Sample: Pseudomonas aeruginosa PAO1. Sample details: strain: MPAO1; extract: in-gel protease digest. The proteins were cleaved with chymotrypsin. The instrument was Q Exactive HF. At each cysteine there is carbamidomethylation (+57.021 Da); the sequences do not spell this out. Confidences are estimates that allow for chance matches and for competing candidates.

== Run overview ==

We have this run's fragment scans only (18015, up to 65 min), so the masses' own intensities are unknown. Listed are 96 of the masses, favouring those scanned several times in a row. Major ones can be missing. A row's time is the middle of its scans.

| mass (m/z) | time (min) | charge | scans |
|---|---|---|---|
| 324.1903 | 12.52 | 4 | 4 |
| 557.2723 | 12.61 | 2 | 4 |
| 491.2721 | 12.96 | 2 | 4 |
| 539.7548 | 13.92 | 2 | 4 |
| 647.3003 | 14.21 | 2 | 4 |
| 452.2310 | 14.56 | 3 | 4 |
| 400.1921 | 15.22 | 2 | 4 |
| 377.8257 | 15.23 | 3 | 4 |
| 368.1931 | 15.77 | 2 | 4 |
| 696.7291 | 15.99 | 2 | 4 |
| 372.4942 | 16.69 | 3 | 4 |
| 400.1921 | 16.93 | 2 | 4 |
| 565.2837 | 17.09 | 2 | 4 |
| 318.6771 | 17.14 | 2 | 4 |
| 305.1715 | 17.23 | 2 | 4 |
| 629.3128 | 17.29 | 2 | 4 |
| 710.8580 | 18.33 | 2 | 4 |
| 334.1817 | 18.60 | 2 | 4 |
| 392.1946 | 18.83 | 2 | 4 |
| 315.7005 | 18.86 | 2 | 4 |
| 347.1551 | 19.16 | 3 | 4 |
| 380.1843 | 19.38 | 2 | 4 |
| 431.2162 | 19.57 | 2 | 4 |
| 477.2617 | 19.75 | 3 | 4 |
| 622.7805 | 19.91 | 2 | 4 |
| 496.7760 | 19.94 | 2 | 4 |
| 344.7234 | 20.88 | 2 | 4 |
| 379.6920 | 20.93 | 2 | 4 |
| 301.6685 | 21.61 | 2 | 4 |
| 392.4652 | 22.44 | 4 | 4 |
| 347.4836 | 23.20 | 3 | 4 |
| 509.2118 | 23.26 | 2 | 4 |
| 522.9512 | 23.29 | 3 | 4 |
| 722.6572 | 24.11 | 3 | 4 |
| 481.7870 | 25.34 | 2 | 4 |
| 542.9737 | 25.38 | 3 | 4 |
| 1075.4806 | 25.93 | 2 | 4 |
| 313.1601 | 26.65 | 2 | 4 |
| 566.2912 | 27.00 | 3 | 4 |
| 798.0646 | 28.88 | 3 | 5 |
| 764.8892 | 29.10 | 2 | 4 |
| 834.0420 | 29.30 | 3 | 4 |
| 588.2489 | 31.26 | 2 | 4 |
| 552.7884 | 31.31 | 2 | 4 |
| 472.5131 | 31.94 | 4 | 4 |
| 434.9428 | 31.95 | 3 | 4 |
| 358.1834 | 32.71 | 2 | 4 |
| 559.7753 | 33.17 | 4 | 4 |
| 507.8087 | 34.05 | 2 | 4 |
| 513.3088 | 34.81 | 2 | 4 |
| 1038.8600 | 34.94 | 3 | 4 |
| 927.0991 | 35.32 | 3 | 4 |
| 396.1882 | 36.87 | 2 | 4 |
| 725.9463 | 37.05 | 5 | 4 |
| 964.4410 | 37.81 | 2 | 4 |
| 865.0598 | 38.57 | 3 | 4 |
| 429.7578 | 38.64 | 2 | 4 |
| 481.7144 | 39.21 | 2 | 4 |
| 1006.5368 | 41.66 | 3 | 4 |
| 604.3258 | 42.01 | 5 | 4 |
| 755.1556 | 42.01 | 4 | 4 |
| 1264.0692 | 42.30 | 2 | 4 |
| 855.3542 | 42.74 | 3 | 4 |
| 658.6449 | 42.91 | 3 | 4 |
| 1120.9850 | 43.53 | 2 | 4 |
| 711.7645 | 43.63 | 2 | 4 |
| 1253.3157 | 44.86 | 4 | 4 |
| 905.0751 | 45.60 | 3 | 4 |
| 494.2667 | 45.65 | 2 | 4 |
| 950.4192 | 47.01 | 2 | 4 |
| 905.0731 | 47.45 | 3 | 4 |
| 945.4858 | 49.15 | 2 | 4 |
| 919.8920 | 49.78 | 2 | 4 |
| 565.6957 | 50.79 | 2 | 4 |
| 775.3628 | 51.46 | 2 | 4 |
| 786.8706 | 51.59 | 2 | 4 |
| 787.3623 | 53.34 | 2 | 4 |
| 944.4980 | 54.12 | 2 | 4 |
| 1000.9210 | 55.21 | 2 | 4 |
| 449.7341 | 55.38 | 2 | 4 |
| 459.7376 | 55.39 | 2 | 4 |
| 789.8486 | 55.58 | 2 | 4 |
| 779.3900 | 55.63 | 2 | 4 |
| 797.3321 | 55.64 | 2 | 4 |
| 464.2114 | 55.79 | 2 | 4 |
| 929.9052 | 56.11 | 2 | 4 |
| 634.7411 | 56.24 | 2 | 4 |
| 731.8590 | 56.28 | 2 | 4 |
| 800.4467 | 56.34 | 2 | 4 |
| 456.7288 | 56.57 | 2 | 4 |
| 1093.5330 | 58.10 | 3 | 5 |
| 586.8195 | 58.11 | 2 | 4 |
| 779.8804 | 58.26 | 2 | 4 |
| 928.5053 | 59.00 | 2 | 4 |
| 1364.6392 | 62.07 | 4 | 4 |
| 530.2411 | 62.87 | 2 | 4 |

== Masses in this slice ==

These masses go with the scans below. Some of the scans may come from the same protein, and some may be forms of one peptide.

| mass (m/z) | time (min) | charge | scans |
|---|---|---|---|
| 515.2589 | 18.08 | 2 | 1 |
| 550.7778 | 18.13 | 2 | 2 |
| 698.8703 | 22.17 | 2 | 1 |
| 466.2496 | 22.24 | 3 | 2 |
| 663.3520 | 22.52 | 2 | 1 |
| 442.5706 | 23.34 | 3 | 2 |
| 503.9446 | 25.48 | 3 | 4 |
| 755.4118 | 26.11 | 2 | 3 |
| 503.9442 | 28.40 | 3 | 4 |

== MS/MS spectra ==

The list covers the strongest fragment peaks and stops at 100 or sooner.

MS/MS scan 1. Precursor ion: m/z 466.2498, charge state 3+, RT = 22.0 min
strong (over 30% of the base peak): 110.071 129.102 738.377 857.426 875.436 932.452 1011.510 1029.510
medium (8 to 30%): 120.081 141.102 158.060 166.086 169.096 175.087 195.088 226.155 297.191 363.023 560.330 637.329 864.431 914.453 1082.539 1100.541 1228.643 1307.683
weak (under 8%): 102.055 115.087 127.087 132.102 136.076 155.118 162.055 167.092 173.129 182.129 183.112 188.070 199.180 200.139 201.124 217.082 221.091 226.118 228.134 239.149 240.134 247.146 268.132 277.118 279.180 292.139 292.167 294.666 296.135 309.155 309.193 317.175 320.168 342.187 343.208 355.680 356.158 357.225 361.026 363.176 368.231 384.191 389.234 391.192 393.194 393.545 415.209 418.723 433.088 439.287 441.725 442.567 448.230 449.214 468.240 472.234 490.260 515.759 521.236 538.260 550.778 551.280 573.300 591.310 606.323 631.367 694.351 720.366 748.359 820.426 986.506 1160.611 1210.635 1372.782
Peptide call: APKAPGHTVRSEF
Confidence: high
Matched peaks: 1029.510 = y9, 738.377 = y6, 110.071 = imm H, 875.436 = y7, 857.426 = y7-H2O, 932.452 = y8, 141.102 = a2, 637.329 = y5, 914.453 = y8-H2O, 1082.539 = y10-H2O, 226.155 = PK internal, 120.081 = imm F, 1307.683 = y12-H2O, 169.096 = b2, 1228.643 = y11, 297.191 = b3, 166.086 = y1, 195.088 = GH internal, 1100.541 = y10, 343.208 = VRS internal, 292.139 = PGH internal, 200.139 = KA internal, 550.778 = y10++, 538.260 = y4, 1210.635 = y11-H2O, 173.129 = TV-CO internal, 167.092 = GH-CO internal, 442.567 = y12+++, 279.180 = b3-H2O, 720.366 = y6-H2O, 102.055 = imm E, 368.231 = b4, 226.118 = APG internal, 201.124 = TV internal, 183.112 = TV-H2O internal, 357.225 = TVR internal, 521.236 = y4-NH3, 217.082 = SE internal, 277.118 = y2-H2O, 363.176 = APGH internal, 296.135 = GHT internal

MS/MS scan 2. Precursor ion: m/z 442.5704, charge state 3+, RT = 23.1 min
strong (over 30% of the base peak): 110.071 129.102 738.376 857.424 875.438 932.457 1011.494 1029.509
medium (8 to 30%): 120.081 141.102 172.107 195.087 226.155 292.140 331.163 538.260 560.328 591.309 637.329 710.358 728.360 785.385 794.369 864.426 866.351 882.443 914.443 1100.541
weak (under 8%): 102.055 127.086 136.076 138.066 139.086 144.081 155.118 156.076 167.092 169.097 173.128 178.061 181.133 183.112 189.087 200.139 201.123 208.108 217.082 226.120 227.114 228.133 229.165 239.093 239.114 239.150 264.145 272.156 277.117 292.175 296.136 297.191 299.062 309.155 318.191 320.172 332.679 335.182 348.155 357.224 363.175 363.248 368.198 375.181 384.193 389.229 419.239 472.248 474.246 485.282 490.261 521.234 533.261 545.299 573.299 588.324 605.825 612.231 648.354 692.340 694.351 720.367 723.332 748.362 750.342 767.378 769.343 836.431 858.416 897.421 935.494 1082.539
Compared with scan 1, this peptide measures about 71.04 Da lighter. Shared peaks include that scan's y4, y5, y6, y7, y8, y9 and y10. Moved by the same mass: that scan's b3 to 226.155 (b2 here), b4 to 297.191 (b3 here).
Peptide call: PKAPGHTVRSEF
Confidence: high
Matched peaks: 738.376 = y6, 1029.509 = y9, 110.071 = imm H, 857.424 = y7-H2O, 875.438 = y7, 932.457 = y8, 1011.494 = y9-H2O, 914.443 = y8-H2O, 637.329 = y5, 120.081 = imm F, 195.087 = GH internal, 560.328 = a6, 226.155 = b2, 141.102 = AP-CO internal, 292.140 = PGH internal, 1100.541 = y10, 538.260 = y4, 169.097 = AP internal, 297.191 = b3, 521.234 = y4-NH3, 720.367 = y6-H2O, 167.092 = GH-CO internal, 173.128 = TV-CO internal, 200.139 = KA internal, 1082.539 = y10-H2O, 648.354 = PGHTVR internal, 588.324 = b6, 217.082 = SE internal, 363.175 = APGH internal, 226.120 = APG internal, 201.123 = TV internal, 102.055 = imm E, 183.112 = TV-H2O internal, 296.136 = GHT internal, 189.087 = SE-CO internal, 357.224 = TVR internal, 239.114 = HT internal, 277.117 = y2-H2O, 858.416 = y7-NH3, 472.248 = VRSE internal

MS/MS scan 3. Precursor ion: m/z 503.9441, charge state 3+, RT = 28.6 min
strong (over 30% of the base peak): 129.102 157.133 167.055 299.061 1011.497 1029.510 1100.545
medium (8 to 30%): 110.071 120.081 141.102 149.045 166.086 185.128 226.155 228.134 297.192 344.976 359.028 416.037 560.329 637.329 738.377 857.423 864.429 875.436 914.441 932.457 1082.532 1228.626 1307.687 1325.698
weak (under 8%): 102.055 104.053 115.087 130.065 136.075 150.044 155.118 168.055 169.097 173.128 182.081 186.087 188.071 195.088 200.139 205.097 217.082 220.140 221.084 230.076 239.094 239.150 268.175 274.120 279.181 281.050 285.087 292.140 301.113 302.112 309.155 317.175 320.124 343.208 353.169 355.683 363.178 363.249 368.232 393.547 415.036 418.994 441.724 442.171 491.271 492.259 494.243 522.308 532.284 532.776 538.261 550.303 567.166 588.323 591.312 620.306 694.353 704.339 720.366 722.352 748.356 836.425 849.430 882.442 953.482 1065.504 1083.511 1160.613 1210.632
Relative to scan 1, the neutral mass is about 113.08 Da heavier. Recurring here: scan 1's y1, y4, y5, y6, y7, y8, y9 and y10.
Peptide call: IAPKAPGHTVRSEF
Confidence: high
Matched peaks: 1029.510 = y9, 1100.545 = y10, 1011.497 = y9-H2O, 157.133 = a2, 738.377 = y6, 226.155 = PK internal, 110.071 = imm H, 875.436 = y7, 1325.698 = y12, 932.457 = y8, 857.423 = y7-H2O, 297.192 = APK internal, 637.329 = y5, 1307.687 = y12-H2O, 1082.532 = y10-H2O, 120.081 = imm F, 185.128 = b2, 914.441 = y8-H2O, 166.086 = y1, 141.102 = AP-CO internal, 200.139 = KA internal, 1210.632 = y11-H2O, 169.097 = AP internal, 588.323 = PKAPGH internal, 538.261 = y4, 292.140 = PGH internal, 343.208 = VRS internal, 620.306 = y5-NH3, 195.088 = GH internal, 102.055 = imm E, 217.082 = SE internal, 363.178 = APGH internal, 720.366 = y6-H2O, 1083.511 = y10-NH3, 492.259 = PGHTV internal

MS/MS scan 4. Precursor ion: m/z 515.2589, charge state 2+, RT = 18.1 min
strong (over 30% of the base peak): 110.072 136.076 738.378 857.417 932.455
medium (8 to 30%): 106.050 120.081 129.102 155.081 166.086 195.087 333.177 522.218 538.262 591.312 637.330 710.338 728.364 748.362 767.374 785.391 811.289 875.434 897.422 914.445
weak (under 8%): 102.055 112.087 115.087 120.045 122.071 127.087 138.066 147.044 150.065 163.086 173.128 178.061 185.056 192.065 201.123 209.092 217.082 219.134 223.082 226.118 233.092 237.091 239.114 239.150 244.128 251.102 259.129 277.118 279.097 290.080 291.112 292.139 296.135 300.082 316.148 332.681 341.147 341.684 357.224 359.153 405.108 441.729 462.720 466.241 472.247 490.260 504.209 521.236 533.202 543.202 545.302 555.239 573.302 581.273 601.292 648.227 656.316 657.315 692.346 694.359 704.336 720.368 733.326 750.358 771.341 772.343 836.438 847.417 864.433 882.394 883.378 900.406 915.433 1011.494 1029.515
Compared with scan 2, this peptide measures about 296.19 Da lighter. Recurring here: scan 2's y4, y5, y6, y7 and y8. Shifted by that mass: scan 2's b6 to 292.139 (b3 here).
Peptide call: PGHTVRSEF
Confidence: high
Matched peaks: 110.072 = imm H, 738.378 = y6, 857.417 = y7-H2O, 932.455 = y8, 875.434 = y7, 195.087 = GH internal, 637.330 = y5, 914.445 = y8-H2O, 155.081 = b2, 120.081 = imm F, 538.262 = y4, 166.086 = y1, 127.087 = a2, 292.139 = b3, 720.368 = y6-H2O, 201.123 = TV internal, 239.114 = HT internal, 521.236 = y4-NH3, 217.082 = SE internal, 864.433 = b8, 296.135 = GHT internal, 357.224 = TVR internal, 173.128 = TV-CO internal, 102.055 = imm E, 1029.515 = prec, 915.433 = y8-NH3, 112.087 = imm R-NH3, 472.247 = VRSE internal, 277.118 = y2-H2O, 836.438 = a8

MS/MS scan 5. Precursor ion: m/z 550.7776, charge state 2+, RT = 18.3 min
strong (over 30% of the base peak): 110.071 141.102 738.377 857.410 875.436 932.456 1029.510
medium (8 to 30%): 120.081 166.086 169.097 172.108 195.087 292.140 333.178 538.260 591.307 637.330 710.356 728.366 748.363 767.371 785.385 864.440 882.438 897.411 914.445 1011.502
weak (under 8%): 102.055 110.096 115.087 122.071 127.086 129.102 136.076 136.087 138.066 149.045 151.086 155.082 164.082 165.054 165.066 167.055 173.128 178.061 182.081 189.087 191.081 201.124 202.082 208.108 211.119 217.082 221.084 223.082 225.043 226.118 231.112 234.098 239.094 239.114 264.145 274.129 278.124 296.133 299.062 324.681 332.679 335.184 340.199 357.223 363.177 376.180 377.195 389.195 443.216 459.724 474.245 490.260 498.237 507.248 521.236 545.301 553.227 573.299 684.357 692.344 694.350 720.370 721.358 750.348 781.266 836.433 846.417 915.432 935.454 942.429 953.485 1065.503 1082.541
Compared with scan 4, this peptide measures about 71.04 Da heavier. The peaks in common include that scan's y1, y4, y5, y6, y7 and y8. Moved by the same mass: scan 4's b2 to 226.118 (b3 here), b3 to 363.177 (b4 here).
Peptide call: APGHTVRSEF
Confidence: high
Matched peaks: 932.456 = y8, 738.377 = y6, 875.436 = y7, 110.071 = imm H, 1029.510 = y9, 141.102 = a2, 914.445 = y8-H2O, 637.330 = y5, 1011.502 = y9-H2O, 195.087 = GH internal, 169.097 = b2, 120.081 = imm F, 166.086 = y1, 538.260 = y4, 292.140 = PGH internal, 208.108 = b3-H2O, 155.082 = PG internal, 335.184 = a4, 521.236 = y4-NH3, 720.370 = y6-H2O, 296.133 = GHT internal, 217.082 = SE internal, 915.432 = y8-NH3, 363.177 = b4, 127.086 = PG-CO internal, 278.124 = GHT-H2O internal, 357.223 = TVR internal, 239.114 = HT internal, 173.128 = TV-CO internal, 226.118 = b3, 151.086 = b2-H2O, 201.124 = TV internal, 189.087 = SE-CO internal, 102.055 = imm E, 459.724 = b9-NH3++, 211.119 = HT-CO internal

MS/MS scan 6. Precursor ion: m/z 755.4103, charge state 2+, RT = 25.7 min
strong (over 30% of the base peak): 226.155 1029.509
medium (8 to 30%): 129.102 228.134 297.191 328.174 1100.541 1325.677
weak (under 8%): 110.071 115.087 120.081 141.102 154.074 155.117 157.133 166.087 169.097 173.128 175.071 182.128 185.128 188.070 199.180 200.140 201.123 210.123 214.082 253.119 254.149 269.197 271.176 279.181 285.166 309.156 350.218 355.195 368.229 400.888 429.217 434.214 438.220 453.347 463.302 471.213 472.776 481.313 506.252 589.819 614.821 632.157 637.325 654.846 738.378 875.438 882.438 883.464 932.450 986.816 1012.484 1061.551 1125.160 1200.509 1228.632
Same neutral mass as scan 3, at another charge, but 3 min earlier. Shared peaks include that scan's y1, y5, y6, y7, y8, y9, y10 and y12.
Peptide call: IAPKAPGHTVRSEF
Confidence: high
Matched peaks: 1029.509 = y9, 226.155 = PK internal, 1100.541 = y10, 1325.677 = y12, 297.191 = APK internal, 1228.632 = y11, 932.450 = y8, 173.128 = TV-CO internal, 738.378 = y6, 157.133 = a2, 481.313 = b5, 368.229 = APKA internal, 201.123 = TV internal, 185.128 = b2, 438.220 = y7++, 141.102 = AP-CO internal, 169.097 = AP internal, 166.087 = y1, 875.438 = y7, 110.071 = imm H, 1012.484 = y9-NH3, 506.252 = y9-H2O++, 200.140 = KA internal, 463.302 = b5-H2O, 614.821 = y11++, 637.325 = y5, 654.846 = y12-NH3++, 120.081 = imm F, 429.217 = y7-H2O++

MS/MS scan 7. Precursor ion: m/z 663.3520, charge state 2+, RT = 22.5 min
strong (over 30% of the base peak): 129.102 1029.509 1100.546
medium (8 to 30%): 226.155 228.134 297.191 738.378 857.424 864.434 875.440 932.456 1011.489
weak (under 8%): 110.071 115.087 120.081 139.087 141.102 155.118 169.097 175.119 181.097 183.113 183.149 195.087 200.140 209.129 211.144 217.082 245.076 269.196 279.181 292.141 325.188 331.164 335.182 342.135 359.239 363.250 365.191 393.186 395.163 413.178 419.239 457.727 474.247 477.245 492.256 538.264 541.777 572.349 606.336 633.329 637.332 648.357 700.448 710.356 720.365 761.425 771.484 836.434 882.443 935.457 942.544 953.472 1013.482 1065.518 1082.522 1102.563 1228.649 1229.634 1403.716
Same neutral mass as scan 2, at another charge. Recurring here: scan 2's b3, y4, y5, y6, y7, y8, y9 and y10.
Peptide call: PKAPGHTVRSEF
Confidence: high
Matched peaks: 1029.509 = y9, 1100.546 = y10, 297.191 = b3, 226.155 = b2, 875.440 = y7, 932.456 = y8, 738.378 = y6, 1011.489 = y9-H2O, 857.424 = y7-H2O, 110.071 = imm H, 279.181 = b3-H2O, 1228.649 = y11, 637.332 = y5, 217.082 = SE internal, 538.264 = y4, 141.102 = AP-CO internal, 457.727 = y8-H2O++, 1082.522 = y10-H2O, 200.140 = KA internal, 292.141 = PGH internal, 169.097 = AP internal, 648.357 = PGHTVR internal, 393.186 = PGHT internal, 195.087 = GH internal, 541.777 = y10-H2O++, 269.196 = a3, 720.365 = y6-H2O, 120.081 = imm F, 492.256 = PGHTV internal, 209.129 = b2-NH3

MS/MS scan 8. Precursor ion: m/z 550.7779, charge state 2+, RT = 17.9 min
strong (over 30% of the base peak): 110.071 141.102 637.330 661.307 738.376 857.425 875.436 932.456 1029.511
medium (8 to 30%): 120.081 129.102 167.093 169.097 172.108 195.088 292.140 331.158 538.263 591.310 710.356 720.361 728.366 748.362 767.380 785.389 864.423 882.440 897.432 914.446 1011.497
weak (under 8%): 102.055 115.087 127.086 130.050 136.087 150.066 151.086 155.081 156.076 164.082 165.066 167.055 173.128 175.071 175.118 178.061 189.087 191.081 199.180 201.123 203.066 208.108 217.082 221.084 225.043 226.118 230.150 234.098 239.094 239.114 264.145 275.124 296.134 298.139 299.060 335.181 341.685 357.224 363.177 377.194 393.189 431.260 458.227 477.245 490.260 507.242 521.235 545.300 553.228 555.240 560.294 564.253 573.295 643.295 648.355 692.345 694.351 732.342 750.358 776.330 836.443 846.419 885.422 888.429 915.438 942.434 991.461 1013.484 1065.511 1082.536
Same precursor as scan 5 and at about the same time. Shared peaks include scan 5's b3, b4, y4, y5, y6, y7, y8 and y9.
Peptide call: APGHTVRSEF
Confidence: high
Matched peaks: 932.456 = y8, 738.376 = y6, 875.436 = y7, 110.071 = imm H, 857.425 = y7-H2O, 1029.511 = y9, 141.102 = a2, 637.330 = y5, 914.446 = y8-H2O, 1011.497 = y9-H2O, 195.088 = GH internal, 169.097 = b2, 120.081 = imm F, 538.263 = y4, 292.140 = PGH internal, 167.093 = GH-CO internal, 720.361 = y6-H2O, 155.081 = PG internal, 335.181 = a4, 208.108 = b3-H2O, 521.235 = y4-NH3, 915.438 = y8-NH3, 648.355 = PGHTVR internal, 296.134 = GHT internal, 217.082 = SE internal, 173.128 = TV-CO internal, 127.086 = PG-CO internal, 239.114 = HT internal, 363.177 = b4, 393.189 = PGHT internal, 226.118 = b3, 201.123 = TV internal, 151.086 = b2-H2O, 357.224 = TVR internal, 102.055 = imm E, 189.087 = SE-CO internal

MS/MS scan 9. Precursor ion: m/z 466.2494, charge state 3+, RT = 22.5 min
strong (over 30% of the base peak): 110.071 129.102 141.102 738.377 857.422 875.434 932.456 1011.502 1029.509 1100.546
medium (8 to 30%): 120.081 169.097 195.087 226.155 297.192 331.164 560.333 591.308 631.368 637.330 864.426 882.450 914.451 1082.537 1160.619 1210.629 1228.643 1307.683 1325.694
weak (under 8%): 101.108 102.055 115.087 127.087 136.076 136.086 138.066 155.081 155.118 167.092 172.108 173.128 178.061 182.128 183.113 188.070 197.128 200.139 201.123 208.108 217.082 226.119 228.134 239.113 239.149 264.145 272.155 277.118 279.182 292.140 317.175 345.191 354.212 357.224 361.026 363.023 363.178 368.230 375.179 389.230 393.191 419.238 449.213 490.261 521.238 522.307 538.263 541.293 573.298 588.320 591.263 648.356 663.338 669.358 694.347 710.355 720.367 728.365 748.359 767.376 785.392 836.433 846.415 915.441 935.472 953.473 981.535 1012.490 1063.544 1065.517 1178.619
Same precursor as scan 1 and at about the same time. The peaks in common include that scan's y4, y5, y6, y7, y8, y9, y10 and y11.
Peptide call: APKAPGHTVRSEF
Confidence: high
Matched peaks: 1029.509 = y9, 738.377 = y6, 1011.502 = y9-H2O, 110.071 = imm H, 857.422 = y7-H2O, 875.434 = y7, 932.456 = y8, 141.102 = a2, 1100.546 = y10, 914.451 = y8-H2O, 637.330 = y5, 226.155 = PK internal, 1082.537 = y10-H2O, 169.097 = b2, 1307.683 = y12-H2O, 120.081 = imm F, 297.192 = b3, 1228.643 = y11, 195.087 = GH internal, 1210.629 = y11-H2O, 1325.694 = y12, 538.263 = y4, 292.140 = PGH internal, 720.367 = y6-H2O, 167.092 = GH-CO internal, 200.139 = KA internal, 1012.490 = y9-NH3, 368.230 = b4, 521.238 = y4-NH3, 279.182 = b3-H2O, 155.081 = PG internal, 173.128 = TV-CO internal, 648.356 = PGHTVR internal, 217.082 = SE internal, 393.191 = PGHT internal, 522.307 = b6, 277.118 = y2-H2O, 354.212 = KAPG internal, 363.178 = APGH internal, 201.123 = TV internal, 239.113 = HT internal, 357.224 = TVR internal, 226.119 = APG internal, 183.113 = TV-H2O internal, 102.055 = imm E, 127.087 = PG-CO internal, 101.108 = imm K

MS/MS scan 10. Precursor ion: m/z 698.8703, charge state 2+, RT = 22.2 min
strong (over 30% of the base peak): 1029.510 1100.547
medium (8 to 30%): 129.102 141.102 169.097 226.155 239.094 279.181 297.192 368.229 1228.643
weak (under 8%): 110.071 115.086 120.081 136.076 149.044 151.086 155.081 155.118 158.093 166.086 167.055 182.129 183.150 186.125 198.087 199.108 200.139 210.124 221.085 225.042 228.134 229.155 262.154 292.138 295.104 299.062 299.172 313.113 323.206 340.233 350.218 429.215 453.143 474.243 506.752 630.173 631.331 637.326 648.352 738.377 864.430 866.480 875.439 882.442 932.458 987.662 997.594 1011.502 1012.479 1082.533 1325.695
Same neutral mass as scan 9, in a different charge state and at about the same time. Recurring here: scan 9's y5, y6, y7, y8, y9, y10, y11 and y12.
Peptide call: APKAPGHTVRSEF
Confidence: high
Matched peaks: 1029.510 = y9, 1100.547 = y10, 368.229 = b4, 226.155 = PK internal, 297.192 = b3, 141.102 = a2, 169.097 = b2, 279.181 = b3-H2O, 1228.643 = y11, 350.218 = b4-H2O, 1325.695 = y12, 1011.502 = y9-H2O, 932.458 = y8, 875.439 = y7, 738.377 = y6, 200.139 = KA internal, 1012.479 = y9-NH3, 110.071 = imm H, 637.326 = y5, 340.233 = a4, 1082.533 = y10-H2O, 648.352 = PGHTVR internal, 292.138 = PGH internal, 155.081 = PG internal, 166.086 = y1, 120.081 = imm F, 429.215 = y7-H2O++, 151.086 = b2-H2O

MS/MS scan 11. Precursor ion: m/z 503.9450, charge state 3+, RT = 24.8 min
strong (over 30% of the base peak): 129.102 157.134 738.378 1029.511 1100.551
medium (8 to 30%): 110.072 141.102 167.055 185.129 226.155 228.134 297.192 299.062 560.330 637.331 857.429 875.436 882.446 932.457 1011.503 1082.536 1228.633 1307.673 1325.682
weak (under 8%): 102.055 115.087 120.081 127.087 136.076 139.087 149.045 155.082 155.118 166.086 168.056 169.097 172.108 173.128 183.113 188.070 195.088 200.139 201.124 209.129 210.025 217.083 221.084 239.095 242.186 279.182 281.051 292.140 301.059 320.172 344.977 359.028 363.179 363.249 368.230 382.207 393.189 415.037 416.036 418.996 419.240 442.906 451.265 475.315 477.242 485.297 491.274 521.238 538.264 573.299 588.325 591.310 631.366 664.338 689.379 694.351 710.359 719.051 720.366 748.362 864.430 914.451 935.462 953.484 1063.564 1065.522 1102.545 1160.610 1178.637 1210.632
The same precursor as scan 3, but 4 min earlier. Recurring here: scan 3's y1, y4, y5, y6, y7, y8, y9 and y10.
Peptide call: IAPKAPGHTVRSEF
Confidence: high
Matched peaks: 1029.511 = y9, 1100.551 = y10, 738.378 = y6, 157.134 = a2, 1011.503 = y9-H2O, 226.155 = PK internal, 875.436 = y7, 932.457 = y8, 297.192 = APK internal, 857.429 = y7-H2O, 110.072 = imm H, 1307.673 = y12-H2O, 1082.536 = y10-H2O, 1228.633 = y11, 185.129 = b2, 637.331 = y5, 141.102 = AP-CO internal, 914.451 = y8-H2O, 1210.632 = y11-H2O, 588.325 = PKAPGH internal, 120.081 = imm F, 166.086 = y1, 169.097 = AP internal, 368.230 = APKA internal, 538.264 = y4, 292.140 = PGH internal, 720.366 = y6-H2O, 200.139 = KA internal, 451.265 = PKAPG internal, 195.088 = GH internal, 173.128 = TV-CO internal, 201.124 = TV internal, 155.082 = PG internal, 217.083 = SE internal, 521.238 = y4-NH3, 393.189 = PGHT internal, 363.179 = APGH internal, 183.113 = TV-H2O internal, 102.055 = imm E, 127.087 = PG-CO internal

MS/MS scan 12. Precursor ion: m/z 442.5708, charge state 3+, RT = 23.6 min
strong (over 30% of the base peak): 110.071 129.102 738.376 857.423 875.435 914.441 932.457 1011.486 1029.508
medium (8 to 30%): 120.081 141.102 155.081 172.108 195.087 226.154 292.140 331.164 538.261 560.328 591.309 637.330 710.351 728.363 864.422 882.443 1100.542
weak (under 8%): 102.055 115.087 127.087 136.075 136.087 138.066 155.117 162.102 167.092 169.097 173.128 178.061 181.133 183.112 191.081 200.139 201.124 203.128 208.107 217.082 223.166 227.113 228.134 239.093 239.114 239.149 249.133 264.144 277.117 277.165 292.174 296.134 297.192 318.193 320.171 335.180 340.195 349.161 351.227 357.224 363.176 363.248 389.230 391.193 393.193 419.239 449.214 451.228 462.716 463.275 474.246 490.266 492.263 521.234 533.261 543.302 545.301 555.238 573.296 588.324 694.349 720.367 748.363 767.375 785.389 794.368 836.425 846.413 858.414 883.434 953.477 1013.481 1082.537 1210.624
Same neutral mass as scan 7, at another charge. Shared peaks include scan 7's b3, y4, y5, y6, y7, y8, y9 and y10.
Peptide call: PKAPGHTVRSEF
Confidence: high
Matched peaks: 738.376 = y6, 1029.508 = y9, 110.071 = imm H, 857.423 = y7-H2O, 875.435 = y7, 932.457 = y8, 914.441 = y8-H2O, 637.330 = y5, 120.081 = imm F, 195.087 = GH internal, 560.328 = a6, 141.102 = AP-CO internal, 226.154 = b2, 1100.542 = y10, 292.140 = PGH internal, 538.261 = y4, 155.081 = PG internal, 169.097 = AP internal, 297.192 = b3, 720.367 = y6-H2O, 167.092 = GH-CO internal, 173.128 = TV-CO internal, 521.234 = y4-NH3, 1082.537 = y10-H2O, 217.082 = SE internal, 200.139 = KA internal, 127.087 = PG-CO internal, 588.324 = b6, 357.224 = TVR internal, 363.176 = APGH internal, 183.112 = TV-H2O internal, 239.114 = HT internal, 201.124 = TV internal, 102.055 = imm E, 1210.624 = y11-H2O, 858.414 = y7-NH3, 296.134 = GHT internal, 277.117 = y2-H2O

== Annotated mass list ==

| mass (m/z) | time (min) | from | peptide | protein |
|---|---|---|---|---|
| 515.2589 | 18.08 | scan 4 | PGHTVRSEF | ilvC |
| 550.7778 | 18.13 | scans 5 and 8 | APGHTVRSEF | ilvC |
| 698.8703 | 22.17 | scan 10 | APKAPGHTVRSEF | ilvC |
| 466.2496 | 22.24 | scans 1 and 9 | APKAPGHTVRSEF | ilvC |
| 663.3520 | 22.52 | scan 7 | PKAPGHTVRSEF | ilvC |
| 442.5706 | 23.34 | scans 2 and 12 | PKAPGHTVRSEF | ilvC |
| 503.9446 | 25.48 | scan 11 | IAPKAPGHTVRSEF | ilvC |
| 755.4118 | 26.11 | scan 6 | IAPKAPGHTVRSEF | ilvC |
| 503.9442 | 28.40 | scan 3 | IAPKAPGHTVRSEF | ilvC |

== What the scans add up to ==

- Scans 1, 2, 3, 4, 5, 6, 7, 8, 9, 10, 11 and 12: 5 peptides of Ketol-acid reductoisomerase (NADP(+)) (ilvC, Q9HVA2). These scans cover residues 127-140 of its 338 residues.